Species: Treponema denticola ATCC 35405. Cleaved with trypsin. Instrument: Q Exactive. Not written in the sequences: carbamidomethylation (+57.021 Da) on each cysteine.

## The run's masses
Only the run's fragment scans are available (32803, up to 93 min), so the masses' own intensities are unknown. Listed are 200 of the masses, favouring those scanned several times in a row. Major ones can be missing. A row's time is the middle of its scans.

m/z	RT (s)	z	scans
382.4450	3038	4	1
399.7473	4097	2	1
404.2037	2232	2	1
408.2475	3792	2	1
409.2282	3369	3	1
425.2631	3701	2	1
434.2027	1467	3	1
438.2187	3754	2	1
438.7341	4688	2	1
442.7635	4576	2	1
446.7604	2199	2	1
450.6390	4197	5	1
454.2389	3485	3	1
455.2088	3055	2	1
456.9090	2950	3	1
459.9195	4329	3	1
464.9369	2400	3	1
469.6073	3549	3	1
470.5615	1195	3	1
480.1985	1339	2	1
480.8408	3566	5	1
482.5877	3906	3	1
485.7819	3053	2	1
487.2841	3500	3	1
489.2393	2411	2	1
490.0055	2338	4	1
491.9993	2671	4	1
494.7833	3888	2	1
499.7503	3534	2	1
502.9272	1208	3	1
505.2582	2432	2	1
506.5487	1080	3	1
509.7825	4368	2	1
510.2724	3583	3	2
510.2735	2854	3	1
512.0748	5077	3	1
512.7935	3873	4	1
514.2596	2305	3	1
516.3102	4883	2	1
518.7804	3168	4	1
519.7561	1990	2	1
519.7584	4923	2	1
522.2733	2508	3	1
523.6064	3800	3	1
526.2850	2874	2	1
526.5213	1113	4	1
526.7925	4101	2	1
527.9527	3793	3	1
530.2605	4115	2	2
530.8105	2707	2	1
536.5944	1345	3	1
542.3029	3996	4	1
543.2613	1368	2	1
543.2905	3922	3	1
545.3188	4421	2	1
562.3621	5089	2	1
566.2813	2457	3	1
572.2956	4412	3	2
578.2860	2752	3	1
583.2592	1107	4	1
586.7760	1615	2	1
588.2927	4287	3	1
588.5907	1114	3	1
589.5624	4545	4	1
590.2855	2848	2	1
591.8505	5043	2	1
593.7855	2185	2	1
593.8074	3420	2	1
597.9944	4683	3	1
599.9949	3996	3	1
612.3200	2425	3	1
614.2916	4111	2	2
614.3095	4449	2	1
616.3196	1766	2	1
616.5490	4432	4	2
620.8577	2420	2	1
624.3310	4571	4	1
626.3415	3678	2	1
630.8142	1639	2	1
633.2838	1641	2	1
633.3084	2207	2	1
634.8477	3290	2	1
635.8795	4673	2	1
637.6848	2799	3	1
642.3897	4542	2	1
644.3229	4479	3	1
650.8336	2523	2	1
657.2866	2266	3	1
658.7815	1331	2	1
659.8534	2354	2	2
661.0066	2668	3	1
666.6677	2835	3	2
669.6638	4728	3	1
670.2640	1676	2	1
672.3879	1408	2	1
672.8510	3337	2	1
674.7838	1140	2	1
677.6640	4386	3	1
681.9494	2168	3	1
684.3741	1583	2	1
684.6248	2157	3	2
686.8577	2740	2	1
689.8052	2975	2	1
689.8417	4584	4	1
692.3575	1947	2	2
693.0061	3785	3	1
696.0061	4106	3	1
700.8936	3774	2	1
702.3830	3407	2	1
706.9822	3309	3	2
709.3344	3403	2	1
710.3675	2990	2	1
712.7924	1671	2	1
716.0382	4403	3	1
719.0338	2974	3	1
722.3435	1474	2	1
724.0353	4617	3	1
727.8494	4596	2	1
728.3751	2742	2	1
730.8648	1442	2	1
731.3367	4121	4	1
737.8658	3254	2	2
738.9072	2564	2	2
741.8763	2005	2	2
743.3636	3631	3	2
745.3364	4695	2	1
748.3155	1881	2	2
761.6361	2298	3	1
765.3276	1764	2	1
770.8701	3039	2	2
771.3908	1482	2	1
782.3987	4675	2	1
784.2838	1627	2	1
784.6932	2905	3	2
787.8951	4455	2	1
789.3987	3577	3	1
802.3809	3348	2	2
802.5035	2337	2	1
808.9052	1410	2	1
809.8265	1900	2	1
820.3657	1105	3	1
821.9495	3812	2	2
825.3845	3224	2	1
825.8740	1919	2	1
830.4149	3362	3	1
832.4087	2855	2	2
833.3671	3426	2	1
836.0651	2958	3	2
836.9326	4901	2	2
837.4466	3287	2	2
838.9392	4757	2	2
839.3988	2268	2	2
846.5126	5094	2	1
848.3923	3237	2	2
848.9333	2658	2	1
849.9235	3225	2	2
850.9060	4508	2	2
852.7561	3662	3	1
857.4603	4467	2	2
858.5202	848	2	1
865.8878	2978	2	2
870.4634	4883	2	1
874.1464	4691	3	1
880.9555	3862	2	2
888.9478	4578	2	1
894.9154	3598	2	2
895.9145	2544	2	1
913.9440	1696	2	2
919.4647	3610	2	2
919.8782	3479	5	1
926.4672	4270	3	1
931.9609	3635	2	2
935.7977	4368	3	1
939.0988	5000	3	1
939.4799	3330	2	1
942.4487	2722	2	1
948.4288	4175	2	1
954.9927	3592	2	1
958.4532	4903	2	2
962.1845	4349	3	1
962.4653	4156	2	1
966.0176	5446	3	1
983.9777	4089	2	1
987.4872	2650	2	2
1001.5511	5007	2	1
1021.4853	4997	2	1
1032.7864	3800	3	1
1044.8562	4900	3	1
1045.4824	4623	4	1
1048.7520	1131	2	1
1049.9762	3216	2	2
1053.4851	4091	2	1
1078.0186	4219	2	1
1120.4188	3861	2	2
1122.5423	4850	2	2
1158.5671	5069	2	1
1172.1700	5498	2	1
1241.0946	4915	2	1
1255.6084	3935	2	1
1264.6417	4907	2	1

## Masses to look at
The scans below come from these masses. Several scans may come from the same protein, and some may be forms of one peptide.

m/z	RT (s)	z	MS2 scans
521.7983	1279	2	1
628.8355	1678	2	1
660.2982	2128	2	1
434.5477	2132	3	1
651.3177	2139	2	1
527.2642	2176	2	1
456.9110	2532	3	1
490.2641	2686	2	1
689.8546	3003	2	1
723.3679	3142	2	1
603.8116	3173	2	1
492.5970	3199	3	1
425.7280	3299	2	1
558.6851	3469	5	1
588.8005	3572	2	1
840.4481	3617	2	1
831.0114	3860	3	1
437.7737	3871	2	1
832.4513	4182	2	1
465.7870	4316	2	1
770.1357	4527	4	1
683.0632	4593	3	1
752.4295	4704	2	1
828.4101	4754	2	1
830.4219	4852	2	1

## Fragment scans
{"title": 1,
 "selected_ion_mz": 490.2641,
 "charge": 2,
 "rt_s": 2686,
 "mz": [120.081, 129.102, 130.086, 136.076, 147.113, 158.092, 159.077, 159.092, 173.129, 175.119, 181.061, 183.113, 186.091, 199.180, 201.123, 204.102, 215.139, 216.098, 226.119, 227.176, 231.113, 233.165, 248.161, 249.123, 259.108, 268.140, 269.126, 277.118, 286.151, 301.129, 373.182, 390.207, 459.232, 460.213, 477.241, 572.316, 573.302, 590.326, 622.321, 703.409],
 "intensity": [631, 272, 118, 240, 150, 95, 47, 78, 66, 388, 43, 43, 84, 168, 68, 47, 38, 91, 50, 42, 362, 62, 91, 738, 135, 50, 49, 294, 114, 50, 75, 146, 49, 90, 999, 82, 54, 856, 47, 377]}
Interpreted peaks: y1 at 175.119 | y4 at 477.241 | y6 at 703.409 | b2 at 277.118 | b3 at 390.207 | y1-NH3 at 158.092 | y2-NH3 at 286.151 | y3-NH3 at 373.182 | y4-H2O at 459.232 | y4-NH3 at 460.213 | y5-NH3 at 573.302 | b2-H2O at 259.108 | a2 at 249.123 | internal IS-CO at 173.129 | internal IS-H2O at 183.113 | internal II-CO at 199.180 | internal IS at 201.123 | internal SQ at 216.098 | internal II at 227.176 | imm(F) at 120.081
Ranking:
1. EFIISSQR (almost certain)

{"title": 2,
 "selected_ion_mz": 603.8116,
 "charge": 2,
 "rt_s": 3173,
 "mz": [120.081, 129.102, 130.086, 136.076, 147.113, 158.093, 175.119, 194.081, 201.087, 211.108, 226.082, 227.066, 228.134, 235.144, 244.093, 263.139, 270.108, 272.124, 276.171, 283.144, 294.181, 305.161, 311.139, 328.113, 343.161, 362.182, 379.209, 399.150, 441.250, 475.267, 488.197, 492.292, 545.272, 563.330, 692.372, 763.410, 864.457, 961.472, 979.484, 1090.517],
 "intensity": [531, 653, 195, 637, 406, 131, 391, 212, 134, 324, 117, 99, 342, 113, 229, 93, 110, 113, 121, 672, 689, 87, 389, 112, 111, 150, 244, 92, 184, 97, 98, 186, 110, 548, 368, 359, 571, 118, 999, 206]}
Interpreted peaks: y1 at 175.119 | y3 at 379.209 | y4 at 492.292 | y5 at 563.330 | y6 at 692.372 | y7 at 763.410 | y8 at 864.457 | y9 at 979.484 | b2 at 228.134 | b3 at 343.161 | y1-NH3 at 158.093 | y2-NH3 at 305.161 | y3-NH3 at 362.182 | y4-NH3 at 475.267 | y9-H2O at 961.472 | y10-NH3 at 1090.517 | y10-H2O++ at 545.272 | b2-NH3 at 211.108 | internal AE at 201.087 | internal QD at 244.093 | internal AEA at 272.124 | imm(F) at 120.081
Ranking:
1. VQDTAEALGFR (almost certain)

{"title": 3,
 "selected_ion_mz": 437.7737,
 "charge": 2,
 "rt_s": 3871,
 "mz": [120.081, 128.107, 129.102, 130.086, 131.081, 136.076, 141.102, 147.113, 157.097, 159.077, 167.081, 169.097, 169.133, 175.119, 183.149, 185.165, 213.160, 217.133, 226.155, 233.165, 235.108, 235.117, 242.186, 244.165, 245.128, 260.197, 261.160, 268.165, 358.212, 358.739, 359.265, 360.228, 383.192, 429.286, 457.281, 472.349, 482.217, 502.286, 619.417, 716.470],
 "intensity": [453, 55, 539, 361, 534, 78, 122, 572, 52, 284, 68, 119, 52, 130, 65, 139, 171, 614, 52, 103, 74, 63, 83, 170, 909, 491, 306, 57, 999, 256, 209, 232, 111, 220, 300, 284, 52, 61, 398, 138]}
Interpreted peaks: y1 at 147.113 | y2 at 260.197 | y3 at 359.265 | y4 at 472.349 | y5 at 619.417 | y6 at 716.470 | y6++ at 358.739 | b2 at 159.077 | y1-H2O at 129.102 | y1-NH3 at 130.086 | y2-H2O at 242.186 | a2 at 131.081 | internal PFL at 358.212 | internal FLV at 360.228 | internal PFLV at 457.281 | imm(F) at 120.081
Ranking:
1. ASPFLVLK (almost certain)

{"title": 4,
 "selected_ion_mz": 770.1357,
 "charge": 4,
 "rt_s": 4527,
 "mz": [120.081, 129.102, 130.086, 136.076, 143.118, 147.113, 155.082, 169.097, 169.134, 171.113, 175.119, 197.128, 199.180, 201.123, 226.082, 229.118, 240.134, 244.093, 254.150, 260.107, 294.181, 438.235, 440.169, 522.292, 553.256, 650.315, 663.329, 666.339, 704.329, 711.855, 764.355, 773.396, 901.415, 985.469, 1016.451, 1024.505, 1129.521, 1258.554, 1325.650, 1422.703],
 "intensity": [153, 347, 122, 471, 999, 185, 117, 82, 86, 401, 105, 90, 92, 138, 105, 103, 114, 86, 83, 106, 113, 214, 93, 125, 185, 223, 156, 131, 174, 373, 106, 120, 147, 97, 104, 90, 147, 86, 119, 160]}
Interpreted peaks: y1 at 147.113 | y4 at 438.235 | y5 at 553.256 | y6 at 650.315 | y7 at 764.355 | y8 at 901.415 | y9 at 1016.451 | y10 at 1129.521 | y12 at 1325.650 | y12++ at 663.329 | y13 at 1422.703 | y13++ at 711.855 | b2 at 171.113 | y1-H2O at 129.102 | y1-NH3 at 130.086 | a2 at 143.118 | internal PV-CO at 169.134 | internal PV at 197.128 | internal VE-CO at 201.123 | internal EN-H2O at 226.082 | internal VE at 229.118 | internal EN at 244.093 | internal PPV at 294.181 | internal HCAA at 440.169 | internal PPVID at 522.292 | imm(Y) at 136.076
Ranking:
1. AVENADYIIHCAAIIPPVIDHNPDAGYK picked at isotope +1 (highly likely)

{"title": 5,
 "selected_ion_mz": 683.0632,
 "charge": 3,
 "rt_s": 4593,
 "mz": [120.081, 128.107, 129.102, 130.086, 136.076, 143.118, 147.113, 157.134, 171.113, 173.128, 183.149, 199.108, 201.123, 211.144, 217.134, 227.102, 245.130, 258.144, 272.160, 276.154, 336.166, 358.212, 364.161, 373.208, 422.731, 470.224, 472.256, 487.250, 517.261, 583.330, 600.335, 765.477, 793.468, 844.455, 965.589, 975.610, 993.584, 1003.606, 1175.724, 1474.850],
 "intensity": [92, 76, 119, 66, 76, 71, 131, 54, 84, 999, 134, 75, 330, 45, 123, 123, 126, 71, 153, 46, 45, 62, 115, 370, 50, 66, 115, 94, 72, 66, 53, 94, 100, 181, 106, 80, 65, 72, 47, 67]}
Interpreted peaks: y1 at 147.113 | y2 at 276.154 | y3 at 373.208 | y4 at 487.250 | y5 at 600.335 | y7 at 844.455 | y7++ at 422.731 | b2 at 201.123 | b3 at 272.160 | b9 at 993.584 | y1-H2O at 129.102 | y1-NH3 at 130.086 | y2-H2O at 258.144 | y4-NH3 at 470.224 | a2 at 173.128 | a9 at 965.589 | internal PI-CO at 183.149 | internal PE-CO at 199.108 | internal PI at 211.144 | internal PF-CO at 217.134 | internal PE at 227.102 | internal PF at 245.130 | internal LPF at 358.212 | internal PFLN at 472.256 | imm(F) at 120.081
Ranking:
1. SIALQNRPIPLPFLNPEK (almost certain)

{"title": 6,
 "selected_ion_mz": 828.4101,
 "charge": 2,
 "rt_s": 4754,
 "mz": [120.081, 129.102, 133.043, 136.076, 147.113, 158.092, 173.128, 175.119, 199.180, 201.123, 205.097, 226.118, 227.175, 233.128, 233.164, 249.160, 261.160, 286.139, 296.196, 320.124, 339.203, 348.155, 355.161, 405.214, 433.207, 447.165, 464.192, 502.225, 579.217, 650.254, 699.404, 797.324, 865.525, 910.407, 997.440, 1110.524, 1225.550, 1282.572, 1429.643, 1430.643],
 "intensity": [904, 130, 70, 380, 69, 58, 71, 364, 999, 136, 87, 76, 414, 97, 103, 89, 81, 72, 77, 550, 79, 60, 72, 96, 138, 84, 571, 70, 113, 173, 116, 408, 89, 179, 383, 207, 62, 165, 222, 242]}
Interpreted peaks: y1 at 175.119 | y3 at 464.192 | y4 at 579.217 | y5 at 650.254 | y6 at 797.324 | y7 at 910.407 | y8 at 997.440 | y9 at 1110.524 | y10 at 1225.550 | y11 at 1282.572 | y12 at 1429.643 | b2 at 227.175 | y1-NH3 at 158.092 | y3-NH3 at 447.165 | a2 at 199.180 | internal LS-CO at 173.128 | internal LS at 201.123 | internal FG at 205.097 | internal IF-CO at 233.164 | internal IF at 261.160 | internal GDL at 286.139 | internal FGD at 320.124 | internal IFGD at 433.207 | imm(F) at 120.081 | imm(C(cam)) at 133.043 | y12 13C at 1430.643
Ranking:
1. IIFGDLSIFADCER (almost certain)

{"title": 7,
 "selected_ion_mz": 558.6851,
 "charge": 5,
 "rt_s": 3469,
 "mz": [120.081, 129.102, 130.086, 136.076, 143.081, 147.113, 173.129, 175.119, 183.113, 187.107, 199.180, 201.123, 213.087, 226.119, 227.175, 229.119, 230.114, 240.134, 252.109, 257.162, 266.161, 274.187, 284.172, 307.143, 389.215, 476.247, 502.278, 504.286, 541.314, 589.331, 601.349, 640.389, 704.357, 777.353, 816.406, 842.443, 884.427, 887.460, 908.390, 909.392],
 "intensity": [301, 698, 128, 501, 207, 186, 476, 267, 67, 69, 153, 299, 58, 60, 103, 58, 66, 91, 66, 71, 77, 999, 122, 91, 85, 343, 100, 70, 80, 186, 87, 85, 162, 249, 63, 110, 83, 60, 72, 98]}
Interpreted peaks: y1 at 175.119 | y2 at 274.187 | y3 at 389.215 | y4 at 476.247 | y5 at 589.331 | y6 at 704.357 | y21+++ at 816.406 | b2 at 143.081 | b3 at 230.114 | y2-NH3 at 257.162 | internal SL-CO at 173.129 | internal SL-H2O at 183.113 | internal LL-CO at 199.180 | internal SL at 201.123 | internal LL at 227.175 | internal LD at 229.119 | internal NH at 252.109 | imm(Y) at 136.076
Ranking:
1. AASLLLNHGYDESKKESELDISDVR (highly likely)

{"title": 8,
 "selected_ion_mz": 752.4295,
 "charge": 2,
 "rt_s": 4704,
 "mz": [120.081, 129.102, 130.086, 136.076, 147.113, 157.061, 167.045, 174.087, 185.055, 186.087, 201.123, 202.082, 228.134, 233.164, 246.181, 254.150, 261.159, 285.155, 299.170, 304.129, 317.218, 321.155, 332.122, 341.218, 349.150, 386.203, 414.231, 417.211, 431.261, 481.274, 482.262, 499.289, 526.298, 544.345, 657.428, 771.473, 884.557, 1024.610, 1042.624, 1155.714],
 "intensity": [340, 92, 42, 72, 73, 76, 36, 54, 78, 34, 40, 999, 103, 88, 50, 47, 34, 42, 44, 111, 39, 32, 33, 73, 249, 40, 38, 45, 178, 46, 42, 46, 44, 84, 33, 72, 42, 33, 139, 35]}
Interpreted peaks: y1 at 147.113 | y2 at 246.181 | y3 at 317.218 | y4 at 431.261 | y5 at 544.345 | y6 at 657.428 | y7 at 771.473 | y8 at 884.557 | y10 at 1042.624 | y11 at 1155.714 | b2 at 202.082 | b3 at 349.150 | y1-H2O at 129.102 | y1-NH3 at 130.086 | y4-NH3 at 414.231 | y10-H2O at 1024.610 | b2-NH3 at 185.055 | b3-NH3 at 332.122 | a2 at 174.087 | a3 at 321.155 | internal NA at 186.087 | internal LN at 228.134 | internal FL-CO at 233.164 | internal FL at 261.159 | internal NAV at 285.155 | internal INA at 299.170 | internal LNL at 341.218 | internal GTLN at 386.203 | imm(F) at 120.081
Ranking:
1. SNFLGTLNLINAVK (almost certain)

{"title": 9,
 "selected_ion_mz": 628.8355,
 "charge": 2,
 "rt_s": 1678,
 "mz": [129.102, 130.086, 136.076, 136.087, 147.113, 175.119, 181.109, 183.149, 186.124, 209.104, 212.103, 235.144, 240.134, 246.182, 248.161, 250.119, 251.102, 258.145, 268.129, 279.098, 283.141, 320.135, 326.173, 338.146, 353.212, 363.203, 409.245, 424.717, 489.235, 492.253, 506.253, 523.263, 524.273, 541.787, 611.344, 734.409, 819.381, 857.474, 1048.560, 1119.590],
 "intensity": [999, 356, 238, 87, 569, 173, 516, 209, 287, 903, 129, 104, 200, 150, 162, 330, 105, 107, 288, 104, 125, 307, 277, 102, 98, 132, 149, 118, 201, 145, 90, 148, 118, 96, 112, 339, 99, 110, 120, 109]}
Interpreted peaks: y1 at 147.113 | y2 at 246.182 | y3 at 409.245 | y4 at 524.273 | y6 at 734.409 | y9 at 1048.560 | b2 at 209.104 | b3 at 338.146 | b5 at 523.263 | b8++ at 424.717 | b9++ at 506.253 | y1-H2O at 129.102 | y1-NH3 at 130.086 | b3-H2O at 320.135 | a2 at 181.109 | internal GK at 186.124 | internal DY-CO at 251.102 | internal DY at 279.098 | internal PID at 326.173 | internal PIDY at 489.235 | imm(Y) at 136.076
Ranking:
1. HAEGKPIDYVK (almost certain)

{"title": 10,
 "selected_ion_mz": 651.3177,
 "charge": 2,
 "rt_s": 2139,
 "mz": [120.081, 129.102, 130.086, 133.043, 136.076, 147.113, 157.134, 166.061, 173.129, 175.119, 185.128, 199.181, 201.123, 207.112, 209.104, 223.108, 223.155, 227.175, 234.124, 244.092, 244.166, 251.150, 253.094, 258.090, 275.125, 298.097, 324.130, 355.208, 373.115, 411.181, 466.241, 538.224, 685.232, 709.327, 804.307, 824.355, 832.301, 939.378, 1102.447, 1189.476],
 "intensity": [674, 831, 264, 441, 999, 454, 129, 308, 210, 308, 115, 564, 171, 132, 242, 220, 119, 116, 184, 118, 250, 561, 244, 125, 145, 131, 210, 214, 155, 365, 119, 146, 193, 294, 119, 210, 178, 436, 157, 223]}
Interpreted peaks: y1 at 147.113 | y2 at 244.166 | b2 at 227.175 | y1-H2O at 129.102 | y1-NH3 at 130.086 | a2 at 199.181 | internal DAH at 324.130 | imm(F) at 120.081 | imm(C(cam)) at 133.043
Ranking:
1. IICNSDAHFPK (highly likely)

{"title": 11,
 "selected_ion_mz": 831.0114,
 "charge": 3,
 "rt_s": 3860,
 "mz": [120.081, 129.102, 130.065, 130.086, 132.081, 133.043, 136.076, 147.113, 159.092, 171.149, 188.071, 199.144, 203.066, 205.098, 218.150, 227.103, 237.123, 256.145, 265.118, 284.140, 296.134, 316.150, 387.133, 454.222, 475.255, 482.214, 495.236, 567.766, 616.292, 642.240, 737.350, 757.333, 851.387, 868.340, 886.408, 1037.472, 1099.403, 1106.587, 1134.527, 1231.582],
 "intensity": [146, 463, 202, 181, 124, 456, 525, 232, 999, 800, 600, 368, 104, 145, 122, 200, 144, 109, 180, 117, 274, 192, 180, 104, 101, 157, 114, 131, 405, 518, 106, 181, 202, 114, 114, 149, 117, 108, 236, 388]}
Interpreted peaks: y1 at 147.113 | y2 at 218.150 | y4 at 475.255 | y6 at 737.350 | y7 at 851.387 | y8 at 1037.472 | y9 at 1134.527 | y9++ at 567.766 | y10 at 1231.582 | y10++ at 616.292 | b3 at 296.134 | b4 at 482.214 | b5 at 642.240 | b7 at 868.340 | b9 at 1099.403 | y1-H2O at 129.102 | y1-NH3 at 130.086 | a4 at 454.222 | internal PE at 227.103 | internal PW-CO at 256.145 | internal PW at 284.140 | internal CPE at 387.133 | internal PPWN at 495.236 | internal PPWNFD at 757.333 | imm(F) at 120.081 | imm(C(cam)) at 133.043 | imm(W) at 159.092
Ranking:
1. TGHWCPECACPPWNFDEQAK picked at isotope +1 (almost certain)

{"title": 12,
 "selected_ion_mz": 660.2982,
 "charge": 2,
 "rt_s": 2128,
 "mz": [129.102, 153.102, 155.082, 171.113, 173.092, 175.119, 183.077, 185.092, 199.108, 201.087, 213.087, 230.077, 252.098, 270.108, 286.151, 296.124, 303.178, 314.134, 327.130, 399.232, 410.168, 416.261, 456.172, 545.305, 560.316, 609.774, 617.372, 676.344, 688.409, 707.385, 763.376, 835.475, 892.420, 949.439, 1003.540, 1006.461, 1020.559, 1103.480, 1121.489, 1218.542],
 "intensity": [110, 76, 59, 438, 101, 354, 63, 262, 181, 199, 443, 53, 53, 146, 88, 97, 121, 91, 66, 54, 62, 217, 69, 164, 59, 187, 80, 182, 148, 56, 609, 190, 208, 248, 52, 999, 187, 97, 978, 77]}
Interpreted peaks: y1 at 175.119 | y2 at 303.178 | y3 at 416.261 | y4 at 545.305 | y5 at 676.344 | y6 at 763.376 | y7 at 892.420 | y8 at 949.439 | y9 at 1006.461 | y10 at 1121.489 | y11 at 1218.542 | y11++ at 609.774 | b2 at 199.108 | b3 at 314.134 | y2-NH3 at 286.151 | y3-NH3 at 399.232 | y10-H2O at 1103.480 | b3-H2O at 296.124 | b5-H2O at 410.168 | a2 at 171.113 | internal PD-CO at 185.092 | internal PD at 213.087 | internal DGG at 230.077 | internal PDG at 270.108 | internal PDGG at 327.130 | internal PDGGE at 456.172
Ranking:
1. TPDGGESMELQR (almost certain)

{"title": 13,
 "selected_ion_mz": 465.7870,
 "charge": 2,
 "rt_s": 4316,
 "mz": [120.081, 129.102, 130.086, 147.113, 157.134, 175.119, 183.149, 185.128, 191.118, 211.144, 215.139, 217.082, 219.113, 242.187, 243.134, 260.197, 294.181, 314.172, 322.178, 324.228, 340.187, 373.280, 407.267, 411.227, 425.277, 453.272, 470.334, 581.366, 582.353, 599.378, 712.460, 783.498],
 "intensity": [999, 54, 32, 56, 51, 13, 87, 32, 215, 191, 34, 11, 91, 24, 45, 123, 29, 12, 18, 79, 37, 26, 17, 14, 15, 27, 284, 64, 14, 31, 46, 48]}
Interpreted peaks: y1 at 147.113 | y2 at 260.197 | y3 at 373.280 | y4 at 470.334 | y5 at 599.378 | y6 at 712.460 | y7 at 783.498 | b2 at 219.113 | y1-H2O at 129.102 | y1-NH3 at 130.086 | y2-H2O at 242.187 | y5-H2O at 581.366 | y5-NH3 at 582.353 | a2 at 191.118 | internal AI-CO at 157.134 | internal PL-CO at 183.149 | internal AI at 185.128 | internal PL at 211.144 | internal IE-CO at 215.139 | internal IE at 243.134 | internal AIE at 314.172 | internal IEP-H2O at 322.178 | internal PLL at 324.228 | internal IEP at 340.187 | internal AIEP at 411.227 | internal IEPL at 453.272 | imm(F) at 120.081
Ranking:
1. FAIEPLLK (almost certain)

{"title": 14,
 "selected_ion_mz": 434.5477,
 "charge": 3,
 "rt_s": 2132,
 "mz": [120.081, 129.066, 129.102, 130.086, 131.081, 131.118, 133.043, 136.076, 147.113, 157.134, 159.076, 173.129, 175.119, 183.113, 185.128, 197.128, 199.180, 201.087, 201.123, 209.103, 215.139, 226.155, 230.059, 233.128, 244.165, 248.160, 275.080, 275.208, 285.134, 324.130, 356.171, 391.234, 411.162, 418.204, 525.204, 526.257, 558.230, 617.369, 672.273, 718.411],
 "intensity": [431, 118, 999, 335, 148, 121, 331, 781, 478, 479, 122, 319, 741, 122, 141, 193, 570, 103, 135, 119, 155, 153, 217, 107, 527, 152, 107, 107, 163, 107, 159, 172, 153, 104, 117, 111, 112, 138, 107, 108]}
Interpreted peaks: y1 at 147.113 | y2 at 244.165 | y3 at 391.234 | y1-H2O at 129.102 | y1-NH3 at 130.086 | y2-H2O at 226.155 | a2 at 199.180 | internal DAH at 324.130 | internal AHF at 356.171 | internal SDAH at 411.162 | imm(F) at 120.081 | imm(C(cam)) at 133.043
Ranking:
1. IICNSDAHFPK (highly likely)

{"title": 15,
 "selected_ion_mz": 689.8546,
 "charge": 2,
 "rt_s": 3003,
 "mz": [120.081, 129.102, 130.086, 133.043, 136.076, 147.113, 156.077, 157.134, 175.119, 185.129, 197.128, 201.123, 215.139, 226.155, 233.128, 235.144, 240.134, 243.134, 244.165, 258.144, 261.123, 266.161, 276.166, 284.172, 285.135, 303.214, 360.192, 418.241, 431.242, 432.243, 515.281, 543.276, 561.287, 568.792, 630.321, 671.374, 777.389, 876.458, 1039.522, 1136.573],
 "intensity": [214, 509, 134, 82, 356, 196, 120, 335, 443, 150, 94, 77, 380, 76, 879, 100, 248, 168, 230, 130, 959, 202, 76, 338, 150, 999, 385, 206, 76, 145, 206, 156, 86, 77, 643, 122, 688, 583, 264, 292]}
Interpreted peaks: y1 at 175.119 | y2 at 303.214 | y3 at 418.241 | y5 at 630.321 | y6 at 777.389 | y7 at 876.458 | y8 at 1039.522 | y9 at 1136.573 | y9++ at 568.792 | b2 at 243.134 | a2 at 215.139 | internal PY-CO at 233.128 | internal PY at 261.123 | internal PYV at 360.192 | imm(F) at 120.081 | imm(Y) at 136.076
Ranking:
1. LEPYVFPDDKR (almost certain)

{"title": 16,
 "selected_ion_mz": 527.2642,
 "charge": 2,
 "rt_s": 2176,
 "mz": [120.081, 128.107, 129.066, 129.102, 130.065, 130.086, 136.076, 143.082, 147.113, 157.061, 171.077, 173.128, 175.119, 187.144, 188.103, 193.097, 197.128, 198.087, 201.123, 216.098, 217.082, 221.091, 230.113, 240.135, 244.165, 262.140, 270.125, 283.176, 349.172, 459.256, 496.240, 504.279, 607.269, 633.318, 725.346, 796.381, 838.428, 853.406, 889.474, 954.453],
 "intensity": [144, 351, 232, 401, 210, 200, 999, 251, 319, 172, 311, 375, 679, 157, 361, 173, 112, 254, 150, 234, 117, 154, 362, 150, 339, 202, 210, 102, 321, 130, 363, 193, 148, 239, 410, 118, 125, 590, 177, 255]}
Interpreted peaks: y1 at 175.119 | y4 at 504.279 | y5 at 633.318 | y6 at 796.381 | y7 at 853.406 | y8 at 954.453 | b2 at 201.123 | b3-H2O at 240.135 | a2 at 173.128 | imm(Y) at 136.076
Ranking:
1. VTGYETLDR (almost certain)
Further peaks fit a co-eluting peptide: NTITQFSDK (2+), giving y1 at 147.113 | b2 at 216.098 | y2 at 262.140 | y3 at 349.172 | y4 at 496.240 | y6 at 725.346 | y7 at 838.428

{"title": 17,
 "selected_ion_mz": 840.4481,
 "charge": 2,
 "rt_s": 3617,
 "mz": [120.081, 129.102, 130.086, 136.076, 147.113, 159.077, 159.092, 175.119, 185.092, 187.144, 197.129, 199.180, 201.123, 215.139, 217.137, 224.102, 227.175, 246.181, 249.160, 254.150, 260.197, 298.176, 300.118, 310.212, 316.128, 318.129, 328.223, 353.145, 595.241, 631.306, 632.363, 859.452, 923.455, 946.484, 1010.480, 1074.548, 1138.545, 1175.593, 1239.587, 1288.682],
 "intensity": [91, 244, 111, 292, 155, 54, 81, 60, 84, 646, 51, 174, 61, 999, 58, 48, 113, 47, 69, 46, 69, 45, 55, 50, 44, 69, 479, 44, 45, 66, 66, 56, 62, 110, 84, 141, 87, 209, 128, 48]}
Interpreted peaks: y1 at 147.113 | y2 at 260.197 | y6 at 632.363 | y9 at 923.455 | y10 at 1010.480 | y12 at 1138.545 | y13 at 1239.587 | b2 at 215.139 | b3 at 328.223 | y1-H2O at 129.102 | y1-NH3 at 130.086 | y9-CH4SO at 859.452 | y10-CH4SO at 946.484 | y12-CH4SO at 1074.548 | y13-CH4SO at 1175.593 | y14-CH4SO at 1288.682 | b2-H2O at 197.129 | b3-H2O at 310.212 | a2 at 187.144 | internal TG at 159.077 | internal IL-CO at 199.180 | internal IL at 227.175
Ranking:
1. TILITGASGSM[+15.9949]GSEVLK (almost certain)

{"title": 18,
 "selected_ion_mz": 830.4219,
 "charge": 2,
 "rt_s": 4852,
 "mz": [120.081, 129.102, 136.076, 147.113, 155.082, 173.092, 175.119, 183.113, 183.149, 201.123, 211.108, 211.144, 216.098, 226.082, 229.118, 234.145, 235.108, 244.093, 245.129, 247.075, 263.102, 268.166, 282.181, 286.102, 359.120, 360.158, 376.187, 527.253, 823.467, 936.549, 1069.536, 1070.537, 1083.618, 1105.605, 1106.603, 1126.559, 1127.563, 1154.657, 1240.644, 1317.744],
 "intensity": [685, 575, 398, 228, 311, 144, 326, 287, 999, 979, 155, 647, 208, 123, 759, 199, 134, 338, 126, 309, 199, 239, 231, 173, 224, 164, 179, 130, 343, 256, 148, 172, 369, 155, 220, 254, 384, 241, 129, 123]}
Interpreted peaks: y1 at 175.119 | y7 at 823.467 | y8 at 936.549 | y9 at 1083.618 | y10 at 1154.657 | b2 at 244.093 | b3 at 359.120 | b2-H2O at 226.082 | a2 at 216.098 | imm(F) at 120.081
Ranking:
1. NEDFAFLSFSILTR (almost certain)

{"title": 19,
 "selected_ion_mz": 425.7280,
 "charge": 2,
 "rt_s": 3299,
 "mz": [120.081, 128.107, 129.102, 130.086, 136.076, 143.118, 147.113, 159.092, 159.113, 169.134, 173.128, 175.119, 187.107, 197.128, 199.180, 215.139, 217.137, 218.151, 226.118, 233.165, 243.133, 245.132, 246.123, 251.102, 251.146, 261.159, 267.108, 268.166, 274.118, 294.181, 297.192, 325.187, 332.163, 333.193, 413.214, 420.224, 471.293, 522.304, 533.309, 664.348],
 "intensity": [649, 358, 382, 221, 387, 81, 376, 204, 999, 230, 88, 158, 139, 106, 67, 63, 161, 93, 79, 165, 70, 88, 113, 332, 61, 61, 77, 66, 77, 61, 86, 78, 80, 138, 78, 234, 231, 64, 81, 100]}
Interpreted peaks: y1 at 147.113 | y2 at 333.193 | y3 at 420.224 | y4 at 533.309 | y5 at 664.348 | b2 at 187.107 | y1-H2O at 129.102 | y1-NH3 at 130.086 | a2 at 159.113 | internal MIS at 332.163 | imm(W) at 159.092
Ranking:
1. SVMISWK (highly likely)

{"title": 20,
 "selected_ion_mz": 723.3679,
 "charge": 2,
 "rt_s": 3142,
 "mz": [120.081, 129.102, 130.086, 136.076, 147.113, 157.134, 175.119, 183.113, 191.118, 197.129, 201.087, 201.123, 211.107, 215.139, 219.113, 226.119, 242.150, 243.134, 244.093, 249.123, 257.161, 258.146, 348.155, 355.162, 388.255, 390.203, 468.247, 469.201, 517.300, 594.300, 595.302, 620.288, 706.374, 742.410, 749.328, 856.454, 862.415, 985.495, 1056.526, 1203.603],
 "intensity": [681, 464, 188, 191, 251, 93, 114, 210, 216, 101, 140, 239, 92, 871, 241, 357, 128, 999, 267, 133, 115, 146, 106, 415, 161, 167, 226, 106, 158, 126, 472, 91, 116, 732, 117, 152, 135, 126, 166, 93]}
Interpreted peaks: y1 at 147.113 | y3 at 388.255 | y4 at 517.300 | y6 at 742.410 | y7 at 856.454 | y8 at 985.495 | y9 at 1056.526 | y10 at 1203.603 | b2 at 243.134 | b3 at 390.203 | y1-H2O at 129.102 | y1-NH3 at 130.086 | y2-H2O at 257.161 | y2-NH3 at 258.146 | a2 at 215.139 | internal FA-CO at 191.118 | internal AE at 201.087 | internal FA at 219.113 | internal PQ at 226.119 | internal LQ at 242.150 | internal EN at 244.093 | internal EFA at 348.155 | internal PQE at 355.162 | internal PQEL at 468.247 | internal ENPQ at 469.201 | imm(F) at 120.081
Ranking:
1. IEFAENPQELQK (almost certain)

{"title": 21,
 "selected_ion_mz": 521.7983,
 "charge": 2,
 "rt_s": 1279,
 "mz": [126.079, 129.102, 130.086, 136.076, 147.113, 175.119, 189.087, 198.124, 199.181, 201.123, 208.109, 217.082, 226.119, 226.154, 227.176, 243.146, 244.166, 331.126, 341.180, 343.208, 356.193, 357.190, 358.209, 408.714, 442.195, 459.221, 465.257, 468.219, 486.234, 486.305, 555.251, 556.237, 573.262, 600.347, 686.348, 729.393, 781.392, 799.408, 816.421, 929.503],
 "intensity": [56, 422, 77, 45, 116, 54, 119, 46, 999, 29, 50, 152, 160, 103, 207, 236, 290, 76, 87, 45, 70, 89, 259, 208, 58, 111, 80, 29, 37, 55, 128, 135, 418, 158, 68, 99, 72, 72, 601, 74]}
Interpreted peaks: y1 at 147.113 | y2 at 244.166 | y3 at 358.209 | y4 at 486.305 | y5 at 600.347 | y6 at 729.393 | y7 at 816.421 | y7++ at 408.714 | y8 at 929.503 | y8++ at 465.257 | b2 at 227.176 | y1-H2O at 129.102 | y1-NH3 at 130.086 | y2-H2O at 226.154 | y3-NH3 at 341.180 | y6-H2O++ at 356.193 | a2 at 199.181 | internal SE-CO at 189.087 | internal LS at 201.123 | internal SE at 217.082 | internal NK at 243.146 | internal SEN at 331.126 | internal NKN at 357.190 | internal SENK at 459.221 | internal ENKN at 486.234
Ranking:
1. LLSENKNPK (almost certain)

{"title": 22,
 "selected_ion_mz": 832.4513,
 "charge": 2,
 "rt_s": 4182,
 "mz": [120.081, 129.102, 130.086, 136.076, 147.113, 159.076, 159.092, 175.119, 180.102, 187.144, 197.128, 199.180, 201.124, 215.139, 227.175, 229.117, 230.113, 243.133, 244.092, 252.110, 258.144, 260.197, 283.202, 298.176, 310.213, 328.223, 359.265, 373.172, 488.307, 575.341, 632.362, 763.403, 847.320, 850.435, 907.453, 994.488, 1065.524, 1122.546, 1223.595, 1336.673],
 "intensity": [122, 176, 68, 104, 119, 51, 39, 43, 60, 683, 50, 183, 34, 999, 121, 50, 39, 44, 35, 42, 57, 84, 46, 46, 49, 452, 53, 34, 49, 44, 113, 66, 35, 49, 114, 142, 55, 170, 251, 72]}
Relative to scan 17, the neutral mass is about 15.99 Da lighter. The peaks in common include scan 17's b2, b3, y1, y2 and y6. Moved by the same mass: that scan's y9 to 907.453, y10 to 994.488, y12 to 1122.546, y13 to 1223.595.
Interpreted peaks: y1 at 147.113 | y2 at 260.197 | y3 at 359.265 | y4 at 488.307 | y5 at 575.341 | y6 at 632.362 | y7 at 763.403 | y8 at 850.435 | y9 at 907.453 | y10 at 994.488 | y11 at 1065.524 | y12 at 1122.546 | y13 at 1223.595 | y14 at 1336.673 | b2 at 215.139 | b3 at 328.223 | y1-H2O at 129.102 | y1-NH3 at 130.086 | b2-H2O at 197.128 | b3-H2O at 310.213 | a2 at 187.144 | internal TG at 159.076 | internal IL-CO at 199.180 | internal EV-CO at 201.124 | internal IL at 227.175 | internal EV at 229.117 | internal TGA at 230.113 | internal GSEV at 373.172
Ranking:
1. TILITGASGSMGSEVLK (almost certain)

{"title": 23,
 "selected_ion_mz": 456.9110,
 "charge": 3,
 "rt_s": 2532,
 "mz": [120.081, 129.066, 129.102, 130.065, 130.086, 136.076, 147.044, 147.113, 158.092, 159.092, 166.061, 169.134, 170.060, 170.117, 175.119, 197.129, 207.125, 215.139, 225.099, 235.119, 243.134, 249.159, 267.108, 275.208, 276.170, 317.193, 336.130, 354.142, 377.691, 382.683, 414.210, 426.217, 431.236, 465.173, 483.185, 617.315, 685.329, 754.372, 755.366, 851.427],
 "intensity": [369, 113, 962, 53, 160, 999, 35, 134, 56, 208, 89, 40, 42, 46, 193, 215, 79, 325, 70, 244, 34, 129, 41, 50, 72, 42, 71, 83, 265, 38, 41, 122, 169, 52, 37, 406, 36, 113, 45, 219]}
Interpreted peaks: y1 at 175.119 | y3 at 317.193 | y4 at 431.236 | y5 at 617.315 | y6 at 754.372 | y6++ at 377.691 | y7 at 851.427 | y7++ at 426.217 | b2 at 243.134 | y1-NH3 at 158.092 | y4-NH3 at 414.210 | a2 at 215.139 | imm(F) at 120.081 | imm(W) at 159.092
Ranking:
1. EIFKPHWNAAR (almost certain)

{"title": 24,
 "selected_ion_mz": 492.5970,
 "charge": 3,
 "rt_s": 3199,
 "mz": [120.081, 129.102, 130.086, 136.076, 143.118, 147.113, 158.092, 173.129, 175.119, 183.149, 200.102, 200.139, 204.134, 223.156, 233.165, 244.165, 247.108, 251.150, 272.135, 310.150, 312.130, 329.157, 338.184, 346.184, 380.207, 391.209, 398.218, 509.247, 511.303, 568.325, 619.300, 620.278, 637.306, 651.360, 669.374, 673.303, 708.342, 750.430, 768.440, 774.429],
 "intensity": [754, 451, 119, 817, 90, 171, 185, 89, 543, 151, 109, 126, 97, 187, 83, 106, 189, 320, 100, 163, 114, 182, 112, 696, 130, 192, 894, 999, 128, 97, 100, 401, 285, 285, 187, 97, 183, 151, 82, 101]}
Interpreted peaks: y1 at 175.119 | y3 at 346.184 | y4 at 509.247 | y5 at 637.306 | y6 at 708.342 | b3 at 398.218 | b4 at 511.303 | b5 at 568.325 | b6 at 669.374 | b7 at 768.440 | y1-NH3 at 158.092 | y2-NH3 at 272.135 | y3-NH3 at 329.157 | y5-NH3 at 620.278 | b3-H2O at 380.207 | b6-H2O at 651.360 | b7-H2O at 750.430 | a2 at 233.165 | internal AQ at 200.102 | internal IH-CO at 223.156 | internal IH at 251.150 | imm(F) at 120.081 | imm(Y) at 136.076
Ranking:
1. FIHIGTVAQYGNR (almost certain)

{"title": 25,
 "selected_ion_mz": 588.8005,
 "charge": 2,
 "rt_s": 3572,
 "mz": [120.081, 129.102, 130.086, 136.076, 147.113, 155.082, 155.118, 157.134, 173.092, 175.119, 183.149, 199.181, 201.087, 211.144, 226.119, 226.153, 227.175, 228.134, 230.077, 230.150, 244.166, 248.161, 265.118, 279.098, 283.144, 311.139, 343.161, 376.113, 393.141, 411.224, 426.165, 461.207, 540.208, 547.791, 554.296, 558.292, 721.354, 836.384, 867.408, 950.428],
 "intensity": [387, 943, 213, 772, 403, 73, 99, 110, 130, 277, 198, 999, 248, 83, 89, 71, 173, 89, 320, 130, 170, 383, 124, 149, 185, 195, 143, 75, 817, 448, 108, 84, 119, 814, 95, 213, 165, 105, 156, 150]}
Interpreted peaks: y1 at 147.113 | y2 at 248.161 | y3 at 411.224 | y4 at 558.292 | y5 at 721.354 | y6 at 836.384 | y7 at 950.428 | b2 at 227.175 | y1-H2O at 129.102 | y1-NH3 at 130.086 | y2-H2O at 230.150 | a2 at 199.181 | internal LN at 228.134 | internal ND at 230.077 | internal YT at 265.118 | internal DY at 279.098 | internal YF-CO at 283.144 | internal YF at 311.139 | internal LND at 343.161 | internal NDY at 393.141 | internal DYF at 426.165 | internal NDYF at 540.208 | imm(F) at 120.081 | imm(Y) at 136.076
Ranking:
1. ILNDYFYTK (almost certain)

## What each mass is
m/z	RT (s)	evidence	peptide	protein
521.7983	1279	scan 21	LLSENKNPK	Conserved domain protein (Q73NW4)
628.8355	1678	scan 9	HAEGKPIDYVK	Histidinol-phosphatase (Q73PK3)
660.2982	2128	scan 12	TPDGGESMELQR	Tetratricopeptide repeat protein (Q73NB0)
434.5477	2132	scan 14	IICNSDAHFPK	Histidinol-phosphatase (Q73PK3)
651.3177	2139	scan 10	IICNSDAHFPK	Histidinol-phosphatase (Q73PK3)
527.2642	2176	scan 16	VTGYETLDR	Conserved domain protein (Q73NW4)
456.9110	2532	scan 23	EIFKPHWNAAR	Conserved domain protein (Q73NW4)
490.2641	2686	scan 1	EFIISSQR	Tetratricopeptide repeat protein (Q73NB0)
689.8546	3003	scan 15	LEPYVFPDDKR	Tetratricopeptide repeat protein (Q73NB0)
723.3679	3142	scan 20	IEFAENPQELQK	Tetratricopeptide repeat protein (Q73NB0)
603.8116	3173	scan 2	VQDTAEALGFR	Histidinol-phosphatase (Q73PK3)
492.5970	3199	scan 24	FIHIGTVAQYGNR	Conserved domain protein (Q73NW4)
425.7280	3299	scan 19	SVMISWK	Tetratricopeptide repeat protein (Q73NB0)
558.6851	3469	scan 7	AASLLLNHGYDESKKESELDISDVR	Conserved domain protein (Q73NW4)
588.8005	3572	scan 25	ILNDYFYTK	Tetratricopeptide repeat protein (Q73NB0)
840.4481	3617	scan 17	TILITGASGSM[+15.9949]GSEVLK	Conserved domain protein (Q73NW4)
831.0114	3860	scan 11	TGHWCPECACPPWNFDEQAK picked at isotope +1	Conserved domain protein (Q73NW4)
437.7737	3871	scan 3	ASPFLVLK	Conserved domain protein (Q73NW4)
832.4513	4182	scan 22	TILITGASGSMGSEVLK	Conserved domain protein (Q73NW4)
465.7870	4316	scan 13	FAIEPLLK	Conserved domain protein (Q73NW4)
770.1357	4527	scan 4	AVENADYIIHCAAIIPPVIDHNPDAGYK picked at isotope +1	Conserved domain protein (Q73NW4)
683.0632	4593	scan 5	SIALQNRPIPLPFLNPEK	Tetratricopeptide repeat protein (Q73NB0)
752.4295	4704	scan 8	SNFLGTLNLINAVK	Conserved domain protein (Q73NW4)
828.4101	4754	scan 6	IIFGDLSIFADCER	Conserved domain protein (Q73NW4)
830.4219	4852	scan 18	NEDFAFLSFSILTR	Tetratricopeptide repeat protein (Q73NB0)

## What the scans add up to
- Scans 1, 5, 12, 15, 18, 19, 20 and 25: 8 peptides of Tetratricopeptide repeat protein (TDE_1245, Q73NB0). These scans cover residues 50-75, 78-84, 174-191 and 220-259 of its 329 residues.
- Scans 2, 9, 10 and 14: 3 peptides of Histidinol-phosphatase (TDE_0796, Q73PK3). These scans cover residues 19-29, 225-235 and 255-265 of its 269 residues.
- Scans 3, 4, 6, 7, 8, 11, 13, 16, 17, 21, 22, 23 and 24: 12 peptides of Conserved domain protein (TDE_1038, Q73NW4). These scans cover residues 4-20, 57-112, 122-134, 249-257, 268-278, 329-336, 375-383, 399-423 and 459-486 of its 523 residues.